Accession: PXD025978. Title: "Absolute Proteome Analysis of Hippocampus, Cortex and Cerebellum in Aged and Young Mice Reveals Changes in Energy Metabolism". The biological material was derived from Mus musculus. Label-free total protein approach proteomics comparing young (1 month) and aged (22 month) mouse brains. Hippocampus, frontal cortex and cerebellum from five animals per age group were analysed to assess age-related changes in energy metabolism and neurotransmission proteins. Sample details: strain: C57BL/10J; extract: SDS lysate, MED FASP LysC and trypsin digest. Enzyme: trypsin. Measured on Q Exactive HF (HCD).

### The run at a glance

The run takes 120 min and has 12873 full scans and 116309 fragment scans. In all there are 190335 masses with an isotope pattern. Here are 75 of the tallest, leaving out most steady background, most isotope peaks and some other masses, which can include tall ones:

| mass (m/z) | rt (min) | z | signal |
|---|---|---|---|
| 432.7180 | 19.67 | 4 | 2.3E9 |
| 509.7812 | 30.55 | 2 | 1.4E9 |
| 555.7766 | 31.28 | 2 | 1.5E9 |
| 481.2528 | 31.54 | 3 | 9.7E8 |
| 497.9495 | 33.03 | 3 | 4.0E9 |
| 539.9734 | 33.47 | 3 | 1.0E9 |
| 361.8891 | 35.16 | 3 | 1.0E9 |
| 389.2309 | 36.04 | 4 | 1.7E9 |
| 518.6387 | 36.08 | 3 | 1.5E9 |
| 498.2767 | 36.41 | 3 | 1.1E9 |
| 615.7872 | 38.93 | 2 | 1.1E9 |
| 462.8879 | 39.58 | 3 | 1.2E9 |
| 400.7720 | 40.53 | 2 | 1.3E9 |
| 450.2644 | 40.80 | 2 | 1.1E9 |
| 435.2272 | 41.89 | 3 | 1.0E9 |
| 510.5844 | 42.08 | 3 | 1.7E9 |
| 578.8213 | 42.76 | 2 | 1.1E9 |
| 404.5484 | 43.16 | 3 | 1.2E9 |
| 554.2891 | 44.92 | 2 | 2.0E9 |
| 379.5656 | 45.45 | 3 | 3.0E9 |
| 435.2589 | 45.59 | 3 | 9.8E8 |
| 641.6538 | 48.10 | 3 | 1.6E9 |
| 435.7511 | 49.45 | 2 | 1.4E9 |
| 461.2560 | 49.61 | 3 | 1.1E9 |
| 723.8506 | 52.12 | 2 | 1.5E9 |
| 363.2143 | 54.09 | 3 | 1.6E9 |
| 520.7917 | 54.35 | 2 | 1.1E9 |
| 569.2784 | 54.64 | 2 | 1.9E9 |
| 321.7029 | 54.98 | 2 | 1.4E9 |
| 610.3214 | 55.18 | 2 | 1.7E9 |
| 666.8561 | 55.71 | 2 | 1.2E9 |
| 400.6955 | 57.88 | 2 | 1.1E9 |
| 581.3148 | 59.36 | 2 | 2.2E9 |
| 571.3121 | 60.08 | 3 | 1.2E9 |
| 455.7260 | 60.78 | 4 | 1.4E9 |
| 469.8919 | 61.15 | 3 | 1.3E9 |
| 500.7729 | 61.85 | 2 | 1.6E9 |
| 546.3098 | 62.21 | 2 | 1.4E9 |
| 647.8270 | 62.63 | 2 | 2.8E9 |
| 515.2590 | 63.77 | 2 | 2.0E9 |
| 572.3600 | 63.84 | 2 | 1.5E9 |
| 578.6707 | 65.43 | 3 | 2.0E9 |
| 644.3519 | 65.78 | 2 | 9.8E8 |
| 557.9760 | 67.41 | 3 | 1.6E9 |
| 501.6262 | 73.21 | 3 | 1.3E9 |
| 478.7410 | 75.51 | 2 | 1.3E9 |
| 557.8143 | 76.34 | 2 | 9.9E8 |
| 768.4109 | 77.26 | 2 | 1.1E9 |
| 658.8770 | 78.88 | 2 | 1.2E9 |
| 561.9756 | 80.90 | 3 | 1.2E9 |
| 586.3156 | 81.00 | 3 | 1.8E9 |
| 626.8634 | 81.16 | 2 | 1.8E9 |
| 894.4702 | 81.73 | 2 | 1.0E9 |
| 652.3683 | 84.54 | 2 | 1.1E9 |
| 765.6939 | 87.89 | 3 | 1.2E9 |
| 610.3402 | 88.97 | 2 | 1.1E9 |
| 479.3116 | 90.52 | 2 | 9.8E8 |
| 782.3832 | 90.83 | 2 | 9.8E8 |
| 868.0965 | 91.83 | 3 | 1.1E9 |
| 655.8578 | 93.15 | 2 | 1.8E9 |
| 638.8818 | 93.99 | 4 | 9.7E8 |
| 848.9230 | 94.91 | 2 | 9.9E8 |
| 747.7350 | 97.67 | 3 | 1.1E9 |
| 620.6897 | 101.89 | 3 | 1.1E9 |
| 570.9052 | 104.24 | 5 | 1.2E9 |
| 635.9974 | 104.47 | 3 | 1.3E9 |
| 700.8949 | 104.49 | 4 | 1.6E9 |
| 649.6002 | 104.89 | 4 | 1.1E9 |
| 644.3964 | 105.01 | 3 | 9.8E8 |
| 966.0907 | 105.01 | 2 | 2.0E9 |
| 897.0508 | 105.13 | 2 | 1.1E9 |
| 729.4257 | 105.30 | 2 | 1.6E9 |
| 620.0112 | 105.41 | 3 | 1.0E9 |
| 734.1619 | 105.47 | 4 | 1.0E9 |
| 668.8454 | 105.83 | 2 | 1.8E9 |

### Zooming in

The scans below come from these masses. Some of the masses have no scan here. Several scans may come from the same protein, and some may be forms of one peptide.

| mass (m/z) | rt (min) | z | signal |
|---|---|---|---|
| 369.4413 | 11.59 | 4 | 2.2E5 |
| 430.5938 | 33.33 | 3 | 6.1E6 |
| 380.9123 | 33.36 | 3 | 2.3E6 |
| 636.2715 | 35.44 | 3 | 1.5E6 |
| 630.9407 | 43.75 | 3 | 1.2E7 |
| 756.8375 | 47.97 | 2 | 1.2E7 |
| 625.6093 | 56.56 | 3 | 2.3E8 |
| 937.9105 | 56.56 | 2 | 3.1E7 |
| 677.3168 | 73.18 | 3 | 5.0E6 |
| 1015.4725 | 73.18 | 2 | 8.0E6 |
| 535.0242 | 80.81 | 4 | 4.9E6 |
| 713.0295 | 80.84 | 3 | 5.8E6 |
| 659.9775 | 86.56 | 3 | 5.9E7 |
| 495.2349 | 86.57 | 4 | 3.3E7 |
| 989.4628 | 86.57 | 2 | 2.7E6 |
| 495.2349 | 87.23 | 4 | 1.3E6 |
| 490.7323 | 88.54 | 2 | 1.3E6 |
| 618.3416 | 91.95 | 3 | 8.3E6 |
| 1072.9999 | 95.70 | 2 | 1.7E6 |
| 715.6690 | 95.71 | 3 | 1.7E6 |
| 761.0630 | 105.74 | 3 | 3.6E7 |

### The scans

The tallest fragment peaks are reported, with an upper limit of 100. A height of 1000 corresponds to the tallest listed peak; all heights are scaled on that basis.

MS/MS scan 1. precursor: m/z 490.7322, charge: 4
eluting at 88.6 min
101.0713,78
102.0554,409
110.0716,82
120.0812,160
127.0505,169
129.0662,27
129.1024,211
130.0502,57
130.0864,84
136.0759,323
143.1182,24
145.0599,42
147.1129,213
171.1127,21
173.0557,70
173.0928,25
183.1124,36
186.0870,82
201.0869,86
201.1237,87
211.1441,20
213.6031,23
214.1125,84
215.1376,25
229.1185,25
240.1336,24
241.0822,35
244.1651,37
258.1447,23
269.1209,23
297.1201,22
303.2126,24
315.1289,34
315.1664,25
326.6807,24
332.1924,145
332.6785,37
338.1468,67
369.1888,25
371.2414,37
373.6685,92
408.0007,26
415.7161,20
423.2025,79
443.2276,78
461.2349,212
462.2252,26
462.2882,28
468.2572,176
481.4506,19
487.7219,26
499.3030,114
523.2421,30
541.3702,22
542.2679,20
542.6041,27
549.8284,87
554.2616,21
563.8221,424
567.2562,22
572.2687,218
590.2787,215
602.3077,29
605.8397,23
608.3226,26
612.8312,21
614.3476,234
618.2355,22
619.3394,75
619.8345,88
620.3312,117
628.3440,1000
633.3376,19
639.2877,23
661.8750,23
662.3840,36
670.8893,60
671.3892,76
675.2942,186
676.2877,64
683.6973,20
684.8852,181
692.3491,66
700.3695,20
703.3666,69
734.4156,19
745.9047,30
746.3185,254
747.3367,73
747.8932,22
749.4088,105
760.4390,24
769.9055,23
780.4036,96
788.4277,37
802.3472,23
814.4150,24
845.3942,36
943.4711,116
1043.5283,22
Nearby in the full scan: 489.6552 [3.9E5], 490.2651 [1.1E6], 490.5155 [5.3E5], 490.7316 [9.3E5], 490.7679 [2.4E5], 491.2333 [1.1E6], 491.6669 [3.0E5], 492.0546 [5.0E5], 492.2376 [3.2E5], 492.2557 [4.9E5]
Best candidate: GDYFRYLAEVACGD(-h2o)DRK
Estimated probability: 45%
Other candidates: GDYFRYLAEVACGDD(-h2o)RK - 45%
The doubt is over which residue is modified.
From: 14-3-3 protein theta (Ywhaq, P68254)
Annotated peaks (best match): 102.0554 Imm-E; 120.0812 Imm-F; 129.1024 y1-H2O; 130.0864 y1-NH3; 136.0759 Imm-Y; 145.0599 a2; 147.1129 y1; 173.0557 b2; 303.2126 y2; 338.1468 y6++; 373.6685 y7++; 423.2025 y8++; 487.7219 y9++; 523.2421 y10++; 542.2679 y14+++; 542.6041 y14+++ iso1; 554.2616 y5-H2O; 572.2687 y5; 639.2877 b5; 675.2942 y6; 746.3185 y7; 802.3472 b6; 845.3942 y8

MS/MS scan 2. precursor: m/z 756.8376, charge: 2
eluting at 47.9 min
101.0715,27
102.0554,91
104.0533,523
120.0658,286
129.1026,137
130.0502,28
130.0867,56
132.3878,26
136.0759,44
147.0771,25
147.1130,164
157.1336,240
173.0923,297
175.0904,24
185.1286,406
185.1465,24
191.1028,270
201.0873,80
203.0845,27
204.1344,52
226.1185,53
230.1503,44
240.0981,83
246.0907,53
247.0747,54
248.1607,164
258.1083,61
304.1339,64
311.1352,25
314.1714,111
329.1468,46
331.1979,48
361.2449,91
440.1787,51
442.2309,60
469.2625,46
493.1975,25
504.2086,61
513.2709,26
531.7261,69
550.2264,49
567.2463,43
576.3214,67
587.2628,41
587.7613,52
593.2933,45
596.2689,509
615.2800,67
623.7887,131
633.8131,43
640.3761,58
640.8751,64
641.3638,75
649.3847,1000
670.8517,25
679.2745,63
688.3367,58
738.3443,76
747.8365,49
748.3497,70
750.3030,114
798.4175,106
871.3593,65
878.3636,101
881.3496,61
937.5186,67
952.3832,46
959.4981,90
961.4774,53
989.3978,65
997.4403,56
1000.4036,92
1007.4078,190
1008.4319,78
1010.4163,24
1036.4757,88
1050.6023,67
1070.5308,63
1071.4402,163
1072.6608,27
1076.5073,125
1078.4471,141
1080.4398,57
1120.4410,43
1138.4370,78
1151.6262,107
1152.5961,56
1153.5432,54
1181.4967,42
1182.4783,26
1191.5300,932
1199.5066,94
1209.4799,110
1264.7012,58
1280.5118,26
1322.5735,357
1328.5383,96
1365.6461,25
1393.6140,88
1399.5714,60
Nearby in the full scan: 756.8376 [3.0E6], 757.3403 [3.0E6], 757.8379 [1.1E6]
Best candidate: LAEQAERYDDMAT
Estimated probability: 99%
Other candidates: n/a
From: 14-3-3 protein theta (Ywhaq, P68254)
Annotated peaks: 101.0715 Imm-Q; 102.0554 y1-H2O; 104.0533 Imm-M; 120.0658 y1; 136.0759 Imm-Y; 157.1336 a2; 173.0923 y2-H2O; 175.0904 int(MA-CO); 185.1286 b2; 191.1028 y2; 201.0873 int(AE); 203.0845 int(MA); 240.0981 int(EQ-H2O); 247.0747 int(DM); 258.1083 int(EQ); 304.1339 y3-H2O; 311.1352 int(AEQ-H2O); 314.1714 b3; 329.1468 int(AEQ); 442.2309 b4; 513.2709 b5; 550.2264 int(RYDD); 587.2628 b10-H2O++; 587.7613 b10-NH3++; 596.2689 b10++; 747.8365 precursor-H2O++; 798.4175 b7; 871.3593 y7; 961.4774 b8; 1000.4036 y8; 1071.4402 y9; 1076.5073 b9; 1181.4967 y10-H2O; 1182.4783 y10-NH3; 1191.5300 b10; 1199.5066 y10; 1322.5735 b11; 1328.5383 y11; 1393.6140 b12; 1399.5714 y12

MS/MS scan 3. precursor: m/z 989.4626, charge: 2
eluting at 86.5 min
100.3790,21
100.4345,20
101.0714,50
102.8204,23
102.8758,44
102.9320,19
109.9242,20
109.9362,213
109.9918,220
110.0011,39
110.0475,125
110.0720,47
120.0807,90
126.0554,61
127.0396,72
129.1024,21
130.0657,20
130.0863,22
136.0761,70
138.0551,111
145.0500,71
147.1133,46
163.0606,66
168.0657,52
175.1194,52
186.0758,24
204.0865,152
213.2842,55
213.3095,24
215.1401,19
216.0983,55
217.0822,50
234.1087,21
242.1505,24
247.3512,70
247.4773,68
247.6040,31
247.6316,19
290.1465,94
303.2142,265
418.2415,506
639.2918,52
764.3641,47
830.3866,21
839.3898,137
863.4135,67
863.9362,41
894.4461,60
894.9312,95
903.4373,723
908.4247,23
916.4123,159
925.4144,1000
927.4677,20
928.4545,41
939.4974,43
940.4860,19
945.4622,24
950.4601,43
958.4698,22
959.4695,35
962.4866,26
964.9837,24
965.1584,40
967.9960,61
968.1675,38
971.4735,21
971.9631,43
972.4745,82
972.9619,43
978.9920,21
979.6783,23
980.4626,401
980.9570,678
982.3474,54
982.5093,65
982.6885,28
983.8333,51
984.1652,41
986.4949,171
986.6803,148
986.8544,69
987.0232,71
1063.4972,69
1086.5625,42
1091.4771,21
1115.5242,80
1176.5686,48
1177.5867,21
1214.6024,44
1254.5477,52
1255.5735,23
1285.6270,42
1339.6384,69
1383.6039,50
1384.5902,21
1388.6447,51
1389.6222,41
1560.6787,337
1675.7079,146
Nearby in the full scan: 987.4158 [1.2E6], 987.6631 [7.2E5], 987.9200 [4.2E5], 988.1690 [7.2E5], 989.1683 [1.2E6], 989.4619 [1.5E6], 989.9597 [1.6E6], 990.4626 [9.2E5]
Best candidate: GDYFRYLAEVACGDDRK
Estimated probability: 99%
Other candidates: n/a
From: 14-3-3 protein theta (Ywhaq, P68254)
Annotated peaks: 120.0807 Imm-F; 129.1024 y1-H2O; 130.0863 y1-NH3; 136.0761 Imm-Y; 147.1133 y1; 303.2142 y2; 418.2415 y3; 639.2918 b5; 863.4135 y8; 894.4461 y15-H2O++; 894.9312 y15-NH3++; 903.4373 y15++; 916.4123 b16++; 980.4626 precursor-H2O++; 980.9570 precursor-NH3++; 1063.4972 y10; 1115.5242 b9; 1176.5686 y11; 1214.6024 b10; 1285.6270 b11; 1339.6384 y12; 1388.6447 b12; 1560.6787 b14; 1675.7079 b15

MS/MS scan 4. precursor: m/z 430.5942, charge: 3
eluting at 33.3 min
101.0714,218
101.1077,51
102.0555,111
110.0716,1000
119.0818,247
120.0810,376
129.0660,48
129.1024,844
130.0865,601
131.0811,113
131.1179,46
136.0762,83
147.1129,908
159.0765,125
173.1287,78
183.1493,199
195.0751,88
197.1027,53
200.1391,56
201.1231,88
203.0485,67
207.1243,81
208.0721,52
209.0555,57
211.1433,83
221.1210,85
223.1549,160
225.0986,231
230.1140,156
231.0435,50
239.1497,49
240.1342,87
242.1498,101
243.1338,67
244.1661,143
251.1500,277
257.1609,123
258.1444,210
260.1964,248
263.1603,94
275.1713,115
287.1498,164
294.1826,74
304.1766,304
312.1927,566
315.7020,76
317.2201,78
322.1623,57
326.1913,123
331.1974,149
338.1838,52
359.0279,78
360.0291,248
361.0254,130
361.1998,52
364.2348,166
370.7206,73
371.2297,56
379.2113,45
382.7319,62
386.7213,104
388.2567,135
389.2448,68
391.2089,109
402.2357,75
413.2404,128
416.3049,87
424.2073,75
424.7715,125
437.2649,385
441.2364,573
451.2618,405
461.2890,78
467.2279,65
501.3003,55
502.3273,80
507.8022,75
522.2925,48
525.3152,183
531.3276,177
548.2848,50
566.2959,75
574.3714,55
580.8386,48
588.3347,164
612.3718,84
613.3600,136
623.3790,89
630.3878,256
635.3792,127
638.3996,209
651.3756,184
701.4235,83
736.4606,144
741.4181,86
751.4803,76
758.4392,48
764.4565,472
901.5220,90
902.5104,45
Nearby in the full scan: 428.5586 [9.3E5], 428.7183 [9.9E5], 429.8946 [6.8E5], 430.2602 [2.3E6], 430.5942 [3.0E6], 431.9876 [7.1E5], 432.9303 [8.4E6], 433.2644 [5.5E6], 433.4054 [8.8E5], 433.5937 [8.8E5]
Best candidate: no confident match

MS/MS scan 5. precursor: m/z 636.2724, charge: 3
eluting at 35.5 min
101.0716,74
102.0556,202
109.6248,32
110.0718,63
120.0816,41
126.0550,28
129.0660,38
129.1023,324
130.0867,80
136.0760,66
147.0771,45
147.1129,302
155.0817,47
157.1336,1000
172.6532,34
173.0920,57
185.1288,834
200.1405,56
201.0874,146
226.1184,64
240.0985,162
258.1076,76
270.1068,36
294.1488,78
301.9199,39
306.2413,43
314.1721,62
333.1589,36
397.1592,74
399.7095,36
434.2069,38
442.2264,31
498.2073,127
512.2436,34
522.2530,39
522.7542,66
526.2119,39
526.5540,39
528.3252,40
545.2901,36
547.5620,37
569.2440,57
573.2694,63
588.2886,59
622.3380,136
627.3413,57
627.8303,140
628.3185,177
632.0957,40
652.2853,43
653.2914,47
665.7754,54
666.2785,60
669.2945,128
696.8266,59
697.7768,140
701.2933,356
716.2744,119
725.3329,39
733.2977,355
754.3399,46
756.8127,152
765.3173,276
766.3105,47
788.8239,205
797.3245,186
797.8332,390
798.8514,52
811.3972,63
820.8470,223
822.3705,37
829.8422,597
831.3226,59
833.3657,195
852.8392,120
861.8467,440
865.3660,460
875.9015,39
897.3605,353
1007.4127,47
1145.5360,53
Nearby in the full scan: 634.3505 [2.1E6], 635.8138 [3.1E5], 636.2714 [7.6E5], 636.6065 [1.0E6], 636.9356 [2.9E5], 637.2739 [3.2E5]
Relative to scan 2, this peptide measures about 394.13 Da heavier. Shared peaks include scan 2's b2, b3 and b4.
Best candidate: LAEQAERYDDM(ox)ATCM(ox)K
Estimated probability: 99%
Other candidates: n/a
From: 14-3-3 protein theta (Ywhaq, P68254)
Annotated peaks: 101.0716 Imm-Q; 102.0556 Imm-E; 129.1023 y1-H2O; 130.0867 y1-NH3; 136.0760 Imm-Y; 147.1129 y1; 155.0817 int(AT-H2O); 157.1336 a2; 173.0920 int(AT); 185.1288 b2; 201.0874 int(AE); 240.0985 int(EQ-H2O); 258.1076 int(EQ); 294.1488 y2; 314.1721 b3; 333.1589 y3-CH4SO; 397.1592 y3; 399.7095 b7++; 434.2069 y4-CH4SO; 442.2264 b4; 498.2073 y4; 569.2440 y5; 652.2853 y6-CH4SO; 665.7754 y11-CH4SO++; 666.2785 y11-CH4SO++ iso1; 697.7768 y11++; 701.2933 y12-CH4SO++; 716.2744 y6; 733.2977 y12++; 797.3245 y13++; 829.8422 y14-CH4SO++; 852.8392 y14-H2O++; 861.8467 y14++; 865.3660 y15-CH4SO++; 897.3605 y15++

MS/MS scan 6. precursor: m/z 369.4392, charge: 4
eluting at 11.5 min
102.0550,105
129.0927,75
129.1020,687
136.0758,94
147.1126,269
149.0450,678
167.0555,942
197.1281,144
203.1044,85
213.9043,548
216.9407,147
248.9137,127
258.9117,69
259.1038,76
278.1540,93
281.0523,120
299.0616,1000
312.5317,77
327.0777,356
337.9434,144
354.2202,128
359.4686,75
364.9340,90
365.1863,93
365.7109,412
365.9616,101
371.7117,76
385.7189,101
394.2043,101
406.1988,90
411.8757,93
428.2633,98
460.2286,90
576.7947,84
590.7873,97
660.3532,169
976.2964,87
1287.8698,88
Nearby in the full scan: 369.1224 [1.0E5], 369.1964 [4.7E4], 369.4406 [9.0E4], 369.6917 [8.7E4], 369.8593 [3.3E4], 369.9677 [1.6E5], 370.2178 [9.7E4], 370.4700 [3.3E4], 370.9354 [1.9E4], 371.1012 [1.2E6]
Best candidate: none found

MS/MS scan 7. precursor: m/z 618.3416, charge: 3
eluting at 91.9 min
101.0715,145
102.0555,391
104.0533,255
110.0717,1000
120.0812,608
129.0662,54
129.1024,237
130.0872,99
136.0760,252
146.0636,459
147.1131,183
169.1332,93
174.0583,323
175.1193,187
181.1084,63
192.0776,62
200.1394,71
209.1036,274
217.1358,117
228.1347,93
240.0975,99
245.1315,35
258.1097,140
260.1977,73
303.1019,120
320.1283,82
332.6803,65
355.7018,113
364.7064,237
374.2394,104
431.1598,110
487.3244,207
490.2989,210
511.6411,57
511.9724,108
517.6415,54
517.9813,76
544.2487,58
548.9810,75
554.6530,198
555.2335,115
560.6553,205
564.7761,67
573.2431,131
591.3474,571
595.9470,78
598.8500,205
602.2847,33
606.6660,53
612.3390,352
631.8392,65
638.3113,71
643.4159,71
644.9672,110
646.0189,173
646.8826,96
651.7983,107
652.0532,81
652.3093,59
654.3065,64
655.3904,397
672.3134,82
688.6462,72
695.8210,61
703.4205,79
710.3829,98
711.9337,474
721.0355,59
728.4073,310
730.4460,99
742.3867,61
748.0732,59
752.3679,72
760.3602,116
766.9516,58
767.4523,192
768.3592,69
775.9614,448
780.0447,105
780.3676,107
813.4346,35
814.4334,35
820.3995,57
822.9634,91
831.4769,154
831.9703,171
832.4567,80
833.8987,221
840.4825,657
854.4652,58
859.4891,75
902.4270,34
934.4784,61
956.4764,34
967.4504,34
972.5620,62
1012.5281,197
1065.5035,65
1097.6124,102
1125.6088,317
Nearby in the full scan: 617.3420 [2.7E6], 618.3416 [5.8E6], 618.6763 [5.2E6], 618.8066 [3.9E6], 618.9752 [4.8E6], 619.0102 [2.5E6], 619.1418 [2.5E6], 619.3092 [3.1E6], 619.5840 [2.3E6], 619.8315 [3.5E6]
Best candidate: (ac)-MEQLLRAQLHTTTLR
Estimated probability: 99%
Other candidates: n/a
From: Fructosamine-3-kinase (Fn3k, Q9ER35)
Annotated peaks: 101.0715 Imm-Q; 102.0555 Imm-E; 104.0533 Imm-M; 110.0717 Imm-H; 146.0636 a1; 174.0583 b1; 175.1193 y1; 240.0975 int(EQ-H2O); 258.1097 int(EQ); 303.1019 b2; 355.7018 y6-H2O++; 364.7064 y6++; 431.1598 b3; 490.2989 y4; 517.6415 y13+++; 544.2487 b4; 560.6553 y14+++; 591.3474 y5; 598.8500 y10++; 612.3390 precursor-H2O+++; 631.8392 b10++; 646.8826 y11-NH3++; 655.3904 y11++; 703.4205 y12-NH3++; 711.9337 y12++; 728.4073 y6; 766.9516 y13-H2O++; 767.4523 y13-NH3++; 775.9614 y13++; 813.4346 b6; 814.4334 b6 iso1; 831.4769 y14-H2O++; 831.9703 y14-NH3++; 840.4825 y14++; 1012.5281 b8; 1097.6124 a9; 1125.6088 b9

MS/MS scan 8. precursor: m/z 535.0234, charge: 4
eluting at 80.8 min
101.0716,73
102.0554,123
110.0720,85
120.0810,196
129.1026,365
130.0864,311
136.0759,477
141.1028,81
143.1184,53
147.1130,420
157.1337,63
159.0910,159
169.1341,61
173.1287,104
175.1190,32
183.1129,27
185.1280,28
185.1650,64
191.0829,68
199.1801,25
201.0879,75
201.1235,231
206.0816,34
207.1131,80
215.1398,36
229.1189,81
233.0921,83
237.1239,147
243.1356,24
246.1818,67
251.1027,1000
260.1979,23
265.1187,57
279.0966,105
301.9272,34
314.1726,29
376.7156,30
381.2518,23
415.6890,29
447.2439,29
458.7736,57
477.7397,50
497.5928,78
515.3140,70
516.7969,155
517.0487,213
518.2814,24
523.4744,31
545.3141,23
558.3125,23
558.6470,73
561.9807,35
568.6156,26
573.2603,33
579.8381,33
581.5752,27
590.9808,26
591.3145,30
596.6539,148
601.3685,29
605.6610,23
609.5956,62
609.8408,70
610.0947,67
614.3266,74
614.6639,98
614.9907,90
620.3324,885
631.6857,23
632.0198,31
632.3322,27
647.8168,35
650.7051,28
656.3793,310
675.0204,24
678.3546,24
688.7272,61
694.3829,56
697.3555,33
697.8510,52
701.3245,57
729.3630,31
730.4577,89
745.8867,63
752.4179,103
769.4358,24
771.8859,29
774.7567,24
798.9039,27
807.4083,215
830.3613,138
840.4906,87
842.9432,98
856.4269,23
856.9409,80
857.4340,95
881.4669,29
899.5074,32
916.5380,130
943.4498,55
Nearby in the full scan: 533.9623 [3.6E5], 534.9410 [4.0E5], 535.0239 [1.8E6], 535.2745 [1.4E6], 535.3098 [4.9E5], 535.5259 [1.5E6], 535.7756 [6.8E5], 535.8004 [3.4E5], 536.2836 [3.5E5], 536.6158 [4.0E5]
Best candidate: DYADRETQELWSRLQVK
Estimated probability: 99%
Other candidates: n/a
From: Fructosamine-3-kinase (Fn3k, Q9ER35)
Annotated peaks: 101.0716 Imm-Q; 102.0554 Imm-E; 129.1026 y1-H2O; 130.0864 y1-NH3; 136.0759 Imm-Y; 147.1130 y1; 159.0910 Imm-W; 215.1398 int(EL-CO); 243.1356 int(EL); 246.1818 y2; 251.1027 a2; 279.0966 b2; 458.7736 y7++; 515.3140 y8++; 558.3125 y13+++; 579.8381 y9++; 596.6539 y14+++; 620.3324 y15+++; 694.3829 y11++; 730.4577 y6; 899.5074 y7-NH3; 916.5380 y7

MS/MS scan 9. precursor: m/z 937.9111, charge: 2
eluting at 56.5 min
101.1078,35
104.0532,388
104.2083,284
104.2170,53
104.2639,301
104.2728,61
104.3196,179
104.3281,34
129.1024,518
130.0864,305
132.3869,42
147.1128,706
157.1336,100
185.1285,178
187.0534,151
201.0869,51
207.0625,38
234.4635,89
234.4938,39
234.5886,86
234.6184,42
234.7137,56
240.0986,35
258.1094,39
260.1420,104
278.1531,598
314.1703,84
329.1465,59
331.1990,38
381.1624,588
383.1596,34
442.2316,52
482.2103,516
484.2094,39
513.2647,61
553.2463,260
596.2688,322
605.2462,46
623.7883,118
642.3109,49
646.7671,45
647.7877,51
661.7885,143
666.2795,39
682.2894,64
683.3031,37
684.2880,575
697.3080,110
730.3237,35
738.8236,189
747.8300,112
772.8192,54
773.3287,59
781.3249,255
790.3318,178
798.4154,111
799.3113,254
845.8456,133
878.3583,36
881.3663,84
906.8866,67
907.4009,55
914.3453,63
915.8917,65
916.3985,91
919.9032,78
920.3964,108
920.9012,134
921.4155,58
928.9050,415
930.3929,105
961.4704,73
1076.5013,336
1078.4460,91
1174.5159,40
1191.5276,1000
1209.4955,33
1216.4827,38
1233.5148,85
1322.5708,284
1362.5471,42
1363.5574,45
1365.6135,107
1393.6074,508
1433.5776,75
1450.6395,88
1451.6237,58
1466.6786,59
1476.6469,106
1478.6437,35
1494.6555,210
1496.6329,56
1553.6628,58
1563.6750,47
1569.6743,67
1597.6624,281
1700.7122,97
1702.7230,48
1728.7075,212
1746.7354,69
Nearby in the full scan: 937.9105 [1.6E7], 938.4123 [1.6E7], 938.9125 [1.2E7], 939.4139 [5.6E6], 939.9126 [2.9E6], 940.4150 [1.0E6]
Compared with scan 5, the neutral mass is about 31.99 Da lighter. Shared peaks include scan 5's b2, b3, b4 and y1. Shifted by that mass, divided by the ion's charge: scan 5's y6 to 684.2880, y13++ to 781.3249, y14++ to 845.8456, y15++ to 881.3663.
Best candidate: LAEQAERYDDMATCMK
Estimated probability: 99%
Other candidates: n/a
From: 14-3-3 protein theta (Ywhaq, P68254)
Annotated peaks: 101.1078 Imm-K; 104.0532 Imm-M; 129.1024 y1-H2O; 130.0864 y1-NH3; 147.1128 y1; 157.1336 a2; 185.1285 b2; 201.0869 int(AE); 240.0986 int(EQ-H2O); 258.1094 int(EQ); 260.1420 y2-H2O; 278.1531 y2; 314.1703 b3; 329.1465 int(AEQ); 381.1624 y3; 442.2316 b4; 482.2103 y4; 513.2647 b5; 553.2463 y5; 596.2688 b10++; 642.3109 b6; 661.7885 b11++; 666.2795 y6-H2O; 684.2880 y6; 697.3080 b12++; 738.8236 b13-H2O++; 747.8300 b13++; 772.8192 y13-NH3++; 781.3249 y13++; 790.3318 b14-H2O++; 798.4154 b7; 799.3113 y7; 845.8456 y14++; 881.3663 y15++; 914.3453 y8; 928.9050 precursor-H2O++; 961.4704 b8; 1076.5013 b9; 1191.5276 b10; 1216.4827 y10-NH3; 1233.5148 y10; 1322.5708 b11; 1362.5471 y11; 1363.5574 y11 iso1; 1365.6135 a12; 1393.6074 b12; 1433.5776 y12; 1476.6469 b13-H2O; 1494.6555 b13; 1569.6743 a14; 1597.6624 b14; 1700.7122 a15; 1728.7075 b15

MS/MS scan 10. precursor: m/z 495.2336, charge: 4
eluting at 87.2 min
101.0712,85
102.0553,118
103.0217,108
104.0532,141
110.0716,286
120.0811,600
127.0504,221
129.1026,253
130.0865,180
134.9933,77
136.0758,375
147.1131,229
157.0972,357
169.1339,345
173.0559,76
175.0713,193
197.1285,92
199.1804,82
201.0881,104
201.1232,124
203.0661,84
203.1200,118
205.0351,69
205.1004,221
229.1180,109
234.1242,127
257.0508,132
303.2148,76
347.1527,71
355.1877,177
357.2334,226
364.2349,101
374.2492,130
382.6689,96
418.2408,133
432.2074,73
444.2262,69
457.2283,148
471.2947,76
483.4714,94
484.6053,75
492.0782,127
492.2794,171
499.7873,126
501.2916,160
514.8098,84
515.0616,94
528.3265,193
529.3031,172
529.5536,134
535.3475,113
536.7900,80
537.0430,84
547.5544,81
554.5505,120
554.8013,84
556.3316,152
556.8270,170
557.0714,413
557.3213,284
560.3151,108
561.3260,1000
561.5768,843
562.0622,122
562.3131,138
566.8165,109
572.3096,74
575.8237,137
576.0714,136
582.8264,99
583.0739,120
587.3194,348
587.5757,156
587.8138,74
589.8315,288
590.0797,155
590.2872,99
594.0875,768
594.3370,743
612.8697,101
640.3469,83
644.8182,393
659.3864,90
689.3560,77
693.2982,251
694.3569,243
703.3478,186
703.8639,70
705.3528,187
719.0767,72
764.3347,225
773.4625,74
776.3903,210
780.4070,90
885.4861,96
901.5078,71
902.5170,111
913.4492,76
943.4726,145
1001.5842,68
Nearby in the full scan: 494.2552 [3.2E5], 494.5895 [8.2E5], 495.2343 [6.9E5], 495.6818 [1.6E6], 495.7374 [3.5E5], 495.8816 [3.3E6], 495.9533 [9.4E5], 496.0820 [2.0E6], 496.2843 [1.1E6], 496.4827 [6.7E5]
Same neutral mass as scan 3, at another charge. Shared peaks include that scan's y1, y2 and y3.
Best candidate: GDYFRYLAEVACGDDRK
Estimated probability: 90%
Other candidates: n/a
From: 14-3-3 protein theta (Ywhaq, P68254)
Annotated peaks: 102.0553 Imm-E; 120.0811 Imm-F; 129.1026 y1-H2O; 130.0865 y1-NH3; 136.0758 Imm-Y; 147.1131 y1; 173.0559 b2; 303.2148 y2; 347.1527 y6++; 382.6689 y7++; 418.2408 y3; 432.2074 y8++; 590.2872 y5; 693.2982 y6; 764.3347 y7

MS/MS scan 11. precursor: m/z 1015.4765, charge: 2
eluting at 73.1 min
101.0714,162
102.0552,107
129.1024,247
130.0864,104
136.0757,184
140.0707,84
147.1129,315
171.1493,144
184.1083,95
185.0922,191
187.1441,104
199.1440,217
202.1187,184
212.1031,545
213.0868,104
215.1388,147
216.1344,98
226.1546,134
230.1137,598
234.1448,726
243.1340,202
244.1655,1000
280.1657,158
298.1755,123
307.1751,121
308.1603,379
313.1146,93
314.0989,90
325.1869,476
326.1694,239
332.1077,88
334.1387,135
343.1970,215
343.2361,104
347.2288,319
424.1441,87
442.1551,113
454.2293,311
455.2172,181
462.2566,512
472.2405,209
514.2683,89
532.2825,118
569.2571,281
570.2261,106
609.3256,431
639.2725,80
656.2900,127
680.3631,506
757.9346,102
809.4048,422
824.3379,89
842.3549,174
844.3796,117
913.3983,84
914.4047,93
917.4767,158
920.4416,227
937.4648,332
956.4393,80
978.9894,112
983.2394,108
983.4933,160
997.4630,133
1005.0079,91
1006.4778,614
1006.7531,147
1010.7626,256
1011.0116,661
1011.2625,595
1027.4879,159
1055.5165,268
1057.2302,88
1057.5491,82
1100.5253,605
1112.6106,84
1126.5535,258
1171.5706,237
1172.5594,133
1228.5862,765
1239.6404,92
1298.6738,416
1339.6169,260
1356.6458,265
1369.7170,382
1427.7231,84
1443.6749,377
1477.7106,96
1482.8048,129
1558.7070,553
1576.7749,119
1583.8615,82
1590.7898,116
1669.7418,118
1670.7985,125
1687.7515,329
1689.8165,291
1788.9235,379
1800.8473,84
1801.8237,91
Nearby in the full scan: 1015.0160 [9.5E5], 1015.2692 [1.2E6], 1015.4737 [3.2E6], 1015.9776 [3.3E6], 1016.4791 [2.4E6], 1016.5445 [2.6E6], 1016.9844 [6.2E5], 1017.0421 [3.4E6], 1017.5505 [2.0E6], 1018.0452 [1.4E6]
Best candidate: QTIEN(deam)SQGAYQEAFDISK
Estimated probability: 99%
Other candidates: n/a
From: 14-3-3 protein theta (Ywhaq, P68254)
Annotated peaks: 101.0714 a1; 102.0552 Imm-E; 129.1024 y1-H2O; 130.0864 y1-NH3; 136.0757 Imm-Y; 147.1129 y1; 187.1441 int(TI-CO); 202.1187 a2; 212.1031 b2-H2O; 213.0868 b2-NH3; 215.1388 int(TI); 216.1344 y2-H2O; 230.1137 b2; 234.1448 y2; 243.1340 int(IE); 314.0989 int(EN(deam)S-H2O); 325.1869 b3-H2O; 326.1694 b3-NH3; 332.1077 int(EN(deam)S); 334.1387 int(AFD); 343.1970 b3; 347.2288 y3; 454.2293 b4-H2O; 455.2172 b4-NH3; 462.2566 y4; 472.2405 b4; 569.2571 b5-H2O; 609.3256 y5; 656.2900 b6-H2O; 680.3631 y6; 809.4048 y7; 842.3549 b8-NH3; 844.3796 y15++; 913.3983 b9-NH3; 914.4047 b9-NH3 iso1; 920.4416 y8-NH3; 937.4648 y8; 1100.5253 y9; 1171.5706 y10; 1228.5862 y11; 1339.6169 y12-NH3; 1356.6458 y12; 1443.6749 y13; 1558.7070 y14; 1669.7418 y15-H2O; 1687.7515 y15; 1800.8473 y16

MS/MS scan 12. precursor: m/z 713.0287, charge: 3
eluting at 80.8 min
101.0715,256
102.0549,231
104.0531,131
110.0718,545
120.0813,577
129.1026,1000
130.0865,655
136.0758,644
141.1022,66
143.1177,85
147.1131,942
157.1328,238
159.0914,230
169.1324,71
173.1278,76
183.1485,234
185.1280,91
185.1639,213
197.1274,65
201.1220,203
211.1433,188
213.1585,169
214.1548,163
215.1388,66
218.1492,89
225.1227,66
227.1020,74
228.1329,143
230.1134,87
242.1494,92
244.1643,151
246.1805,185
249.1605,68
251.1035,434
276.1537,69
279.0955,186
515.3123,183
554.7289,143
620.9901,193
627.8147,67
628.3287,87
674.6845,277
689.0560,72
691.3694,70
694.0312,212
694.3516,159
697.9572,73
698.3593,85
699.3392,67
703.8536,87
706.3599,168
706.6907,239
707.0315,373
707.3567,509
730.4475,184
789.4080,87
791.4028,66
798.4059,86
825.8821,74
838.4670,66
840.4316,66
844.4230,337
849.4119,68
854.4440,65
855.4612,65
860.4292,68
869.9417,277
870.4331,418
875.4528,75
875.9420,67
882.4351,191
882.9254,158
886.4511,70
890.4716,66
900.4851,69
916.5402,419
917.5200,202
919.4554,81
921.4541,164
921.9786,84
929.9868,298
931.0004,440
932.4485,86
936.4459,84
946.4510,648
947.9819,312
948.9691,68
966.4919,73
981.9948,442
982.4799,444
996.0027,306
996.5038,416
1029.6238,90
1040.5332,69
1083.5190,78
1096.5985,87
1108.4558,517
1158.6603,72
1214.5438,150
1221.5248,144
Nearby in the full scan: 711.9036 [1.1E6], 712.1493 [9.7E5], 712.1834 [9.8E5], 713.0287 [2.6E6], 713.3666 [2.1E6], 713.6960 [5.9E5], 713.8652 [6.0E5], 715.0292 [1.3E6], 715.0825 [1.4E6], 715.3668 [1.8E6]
Same neutral mass as scan 8, at another charge and at about the same time. The peaks in common include scan 8's b2, y1, y2, y6, y7 and y8++.
Best candidate: DYADRETQELWSRLQVK
Estimated probability: 99%
Other candidates: n/a
From: Fructosamine-3-kinase (Fn3k, Q9ER35)
Annotated peaks: 101.0715 Imm-Q; 102.0549 Imm-E; 129.1026 y1-H2O; 130.0865 y1-NH3; 136.0758 Imm-Y; 147.1131 y1; 159.0914 Imm-W; 244.1643 y4++; 246.1805 y2; 251.1035 a2; 279.0955 b2; 515.3123 y8++; 554.7289 b9++; 674.6845 y16+++; 707.0315 precursor-H2O+++; 707.3567 precursor-NH3+++; 730.4475 y6; 825.8821 b13++; 882.4351 b14++; 916.5402 y7; 929.9868 y15++; 946.4510 b15++; 996.0027 b16++; 996.5038 b16++ iso1; 1029.6238 y8; 1108.4558 b9; 1158.6603 y9; 1221.5248 b10

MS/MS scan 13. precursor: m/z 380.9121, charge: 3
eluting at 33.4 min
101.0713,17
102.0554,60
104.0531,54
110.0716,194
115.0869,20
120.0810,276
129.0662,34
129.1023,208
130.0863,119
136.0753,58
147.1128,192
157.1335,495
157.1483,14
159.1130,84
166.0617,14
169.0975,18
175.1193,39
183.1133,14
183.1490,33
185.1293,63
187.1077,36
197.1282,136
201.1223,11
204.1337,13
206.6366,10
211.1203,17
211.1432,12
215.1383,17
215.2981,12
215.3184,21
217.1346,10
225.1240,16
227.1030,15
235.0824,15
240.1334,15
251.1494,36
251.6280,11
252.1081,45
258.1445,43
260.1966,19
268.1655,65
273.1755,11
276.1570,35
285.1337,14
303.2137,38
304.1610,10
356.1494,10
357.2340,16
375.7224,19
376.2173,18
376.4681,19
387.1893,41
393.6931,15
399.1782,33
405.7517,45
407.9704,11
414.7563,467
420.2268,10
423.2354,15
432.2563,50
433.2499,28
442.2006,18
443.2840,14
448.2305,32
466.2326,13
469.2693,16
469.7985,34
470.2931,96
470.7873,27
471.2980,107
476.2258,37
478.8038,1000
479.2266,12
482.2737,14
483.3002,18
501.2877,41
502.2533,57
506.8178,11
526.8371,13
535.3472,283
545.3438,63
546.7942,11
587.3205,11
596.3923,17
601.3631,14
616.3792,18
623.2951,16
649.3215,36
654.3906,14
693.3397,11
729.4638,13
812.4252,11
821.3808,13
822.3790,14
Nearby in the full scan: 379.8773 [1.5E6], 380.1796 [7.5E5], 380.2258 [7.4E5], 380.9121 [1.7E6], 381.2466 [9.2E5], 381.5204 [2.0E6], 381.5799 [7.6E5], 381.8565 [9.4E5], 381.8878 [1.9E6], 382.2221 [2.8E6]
Best candidate: AIARLALERK
Estimated probability: 99%
Other candidates: n/a
From: ATP-dependent clpX-like chaperone, mitochondrial (Clpx, Q9JHS4)
Annotated peaks: 102.0554 Imm-E; 129.1023 y1-H2O; 130.0863 y1-NH3; 147.1128 y1; 157.1335 a2; 185.1293 b2; 206.6366 b4++; 273.1755 y4++; 303.2137 y2; 357.2340 y9+++; 432.2563 y3; 443.2840 y7++; 469.7985 y8-H2O++; 470.2931 y8-NH3++; 478.8038 y8++; 526.8371 y9-NH3++; 535.3472 y9++; 545.3438 y4; 596.3923 b6; 616.3792 y5; 729.4638 y6

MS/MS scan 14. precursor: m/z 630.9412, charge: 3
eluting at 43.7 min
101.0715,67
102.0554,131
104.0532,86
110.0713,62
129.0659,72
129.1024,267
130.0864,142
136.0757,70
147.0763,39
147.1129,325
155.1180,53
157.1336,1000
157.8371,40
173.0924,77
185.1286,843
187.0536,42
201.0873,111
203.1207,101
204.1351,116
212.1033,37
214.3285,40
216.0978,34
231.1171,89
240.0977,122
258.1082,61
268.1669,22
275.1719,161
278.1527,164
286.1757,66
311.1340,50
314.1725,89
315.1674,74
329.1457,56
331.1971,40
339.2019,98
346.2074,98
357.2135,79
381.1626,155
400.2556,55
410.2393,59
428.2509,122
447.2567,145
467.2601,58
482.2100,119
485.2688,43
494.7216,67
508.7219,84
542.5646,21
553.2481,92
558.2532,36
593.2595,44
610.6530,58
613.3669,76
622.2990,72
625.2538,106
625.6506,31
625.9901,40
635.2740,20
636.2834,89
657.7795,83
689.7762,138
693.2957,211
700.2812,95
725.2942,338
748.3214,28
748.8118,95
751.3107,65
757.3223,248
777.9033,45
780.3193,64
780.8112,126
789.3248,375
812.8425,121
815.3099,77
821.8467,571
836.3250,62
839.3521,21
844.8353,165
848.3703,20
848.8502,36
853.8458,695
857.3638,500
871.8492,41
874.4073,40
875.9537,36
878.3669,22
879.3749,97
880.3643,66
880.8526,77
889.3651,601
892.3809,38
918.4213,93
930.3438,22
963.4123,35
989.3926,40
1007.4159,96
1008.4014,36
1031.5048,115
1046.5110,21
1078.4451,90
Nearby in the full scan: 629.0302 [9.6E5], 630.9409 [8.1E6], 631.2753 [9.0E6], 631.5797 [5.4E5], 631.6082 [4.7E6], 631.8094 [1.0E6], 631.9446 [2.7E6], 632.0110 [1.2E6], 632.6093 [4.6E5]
Relative to scan 5, the neutral mass is about 15.99 Da lighter. Shared peaks include scan 5's b2, b3 and y1. Moved by the same mass: scan 5's y2 to 278.1527, y3 to 381.1626, y4 to 482.2100, y5 to 553.2481, y6 to 700.2812.
Best candidate: LAEQAERYDDM(ox)ATCMK
Estimated probability: 99%
Other candidates: n/a
From: 14-3-3 protein theta (Ywhaq, P68254)
Annotated peaks: 101.0715 Imm-Q; 102.0554 Imm-E; 104.0532 Imm-M; 129.1024 y1-H2O; 130.0864 y1-NH3; 136.0757 Imm-Y; 147.1129 y1; 157.1336 a2; 173.0924 int(AT); 185.1286 b2; 201.0873 int(AE); 240.0977 int(EQ-H2O); 258.1082 int(EQ); 278.1527 y2; 286.1757 a3; 311.1340 int(AEQ-H2O); 314.1725 b3; 329.1457 int(AEQ); 381.1626 y3; 482.2100 y4; 553.2481 y5; 593.2595 y10-CH4SO++; 625.2538 y10++; 636.2834 y6-CH4SO; 657.7795 y11-CH4SO++; 689.7762 y11++; 693.2957 y12-CH4SO++; 700.2812 y6; 725.2942 y12++; 751.3107 y7-CH4SO; 757.3223 y13-CH4SO++; 780.3193 y13-H2O++; 780.8112 y13-NH3++; 789.3248 y13++; 815.3099 y7; 821.8467 y14-CH4SO++; 844.8353 y14-H2O++; 853.8458 y14++; 857.3638 y15-CH4SO++; 880.3643 y15-H2O++; 880.8526 y15-NH3++; 889.3651 y15++; 930.3438 y8

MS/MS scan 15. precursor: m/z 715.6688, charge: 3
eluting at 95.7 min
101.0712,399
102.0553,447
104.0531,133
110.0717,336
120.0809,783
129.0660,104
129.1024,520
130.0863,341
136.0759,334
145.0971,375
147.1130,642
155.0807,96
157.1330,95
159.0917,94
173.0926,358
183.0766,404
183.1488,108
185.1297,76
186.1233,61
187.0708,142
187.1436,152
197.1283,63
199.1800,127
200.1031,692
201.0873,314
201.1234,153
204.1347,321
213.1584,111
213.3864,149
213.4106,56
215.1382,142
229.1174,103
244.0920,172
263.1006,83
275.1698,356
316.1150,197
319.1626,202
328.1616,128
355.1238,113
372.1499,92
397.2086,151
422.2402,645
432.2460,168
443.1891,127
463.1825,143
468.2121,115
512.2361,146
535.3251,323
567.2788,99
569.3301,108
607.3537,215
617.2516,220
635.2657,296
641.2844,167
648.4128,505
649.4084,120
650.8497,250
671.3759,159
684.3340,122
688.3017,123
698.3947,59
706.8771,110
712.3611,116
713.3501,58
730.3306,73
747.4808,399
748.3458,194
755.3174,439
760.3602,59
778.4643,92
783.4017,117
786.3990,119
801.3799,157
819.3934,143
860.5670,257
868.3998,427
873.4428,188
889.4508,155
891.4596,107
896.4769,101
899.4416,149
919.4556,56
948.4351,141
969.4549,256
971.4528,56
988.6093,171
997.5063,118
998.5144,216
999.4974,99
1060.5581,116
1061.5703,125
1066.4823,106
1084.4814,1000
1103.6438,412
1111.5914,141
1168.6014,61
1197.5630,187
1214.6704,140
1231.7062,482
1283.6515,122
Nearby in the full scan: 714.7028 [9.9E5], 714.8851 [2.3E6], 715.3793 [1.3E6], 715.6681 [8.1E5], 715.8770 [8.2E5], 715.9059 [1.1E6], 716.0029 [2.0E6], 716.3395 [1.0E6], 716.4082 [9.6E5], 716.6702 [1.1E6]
Best candidate: TAFDEAIAELDTLNEDSYK
Estimated probability: 99%
Other candidates: n/a
From: 14-3-3 protein theta (Ywhaq, P68254)
Annotated peaks: 102.0553 Imm-E; 120.0809 Imm-F; 129.1024 y1-H2O; 130.0863 y1-NH3; 136.0759 Imm-Y; 145.0971 a2; 147.1130 y1; 155.0807 b2-H2O; 173.0926 b2; 316.1150 int(DEA); 397.2086 y3; 463.1825 int(AFDE); 512.2361 y4; 617.2516 b6-H2O; 635.2657 b6; 641.2844 y5; 730.3306 b7-H2O; 748.3458 b7; 755.3174 y6; 801.3799 b8-H2O; 819.3934 b8; 868.3998 y7; 948.4351 b9; 969.4549 y8; 1066.4823 y9-H2O; 1084.4814 y9; 1197.5630 y10

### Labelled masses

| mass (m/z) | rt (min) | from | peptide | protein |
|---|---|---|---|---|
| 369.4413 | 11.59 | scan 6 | no label | - |
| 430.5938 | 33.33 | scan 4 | no label | - |
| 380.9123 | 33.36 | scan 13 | AIARLALERK | Clpx |
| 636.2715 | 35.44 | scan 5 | LAEQAERYDDM(ox)ATCM(ox)K | Ywhaq |
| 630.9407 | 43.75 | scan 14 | LAEQAERYDDM(ox)ATCMK | Ywhaq |
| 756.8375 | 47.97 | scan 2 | LAEQAERYDDMAT | Ywhaq |
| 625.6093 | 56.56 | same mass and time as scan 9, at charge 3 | LAEQAERYDDMATCMK | Ywhaq |
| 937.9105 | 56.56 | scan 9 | LAEQAERYDDMATCMK | Ywhaq |
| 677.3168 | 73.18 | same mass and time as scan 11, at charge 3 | QTIEN(deam)SQGAYQEAFDISK | Ywhaq |
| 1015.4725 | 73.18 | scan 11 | QTIEN(deam)SQGAYQEAFDISK | Ywhaq |
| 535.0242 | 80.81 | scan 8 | DYADRETQELWSRLQVK | Fn3k |
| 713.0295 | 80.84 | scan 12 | DYADRETQELWSRLQVK | Fn3k |
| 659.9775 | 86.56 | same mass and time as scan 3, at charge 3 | GDYFRYLAEVACGDDRK | Ywhaq |
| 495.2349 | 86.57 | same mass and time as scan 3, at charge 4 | GDYFRYLAEVACGDDRK | Ywhaq |
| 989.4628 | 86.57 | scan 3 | GDYFRYLAEVACGDDRK | Ywhaq |
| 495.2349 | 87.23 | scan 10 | GDYFRYLAEVACGDDRK | Ywhaq |
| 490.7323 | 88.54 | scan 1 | GDYFRYLAEVACGD(-h2o)DRK (site uncertain) | Ywhaq |
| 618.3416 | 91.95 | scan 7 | (ac)-MEQLLRAQLHTTTLR | Fn3k |
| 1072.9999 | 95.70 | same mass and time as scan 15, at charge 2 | TAFDEAIAELDTLNEDSYK | Ywhaq |
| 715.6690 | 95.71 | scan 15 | TAFDEAIAELDTLNEDSYK | Ywhaq |
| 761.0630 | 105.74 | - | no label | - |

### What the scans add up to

- Scans 1, 2, 3, 5, 9, 10, 11, 14 and 15: 5 peptides of 14-3-3 protein theta (Ywhaq, P68254). These scans cover residues 12-27, 123-157 and 194-212 of its 245 residues.
- Scans 7, 8 and 12: 2 peptides of Fructosamine-3-kinase (Fn3k, Q9ER35). These scans cover residues 1-15 and 183-199 of its 309 residues.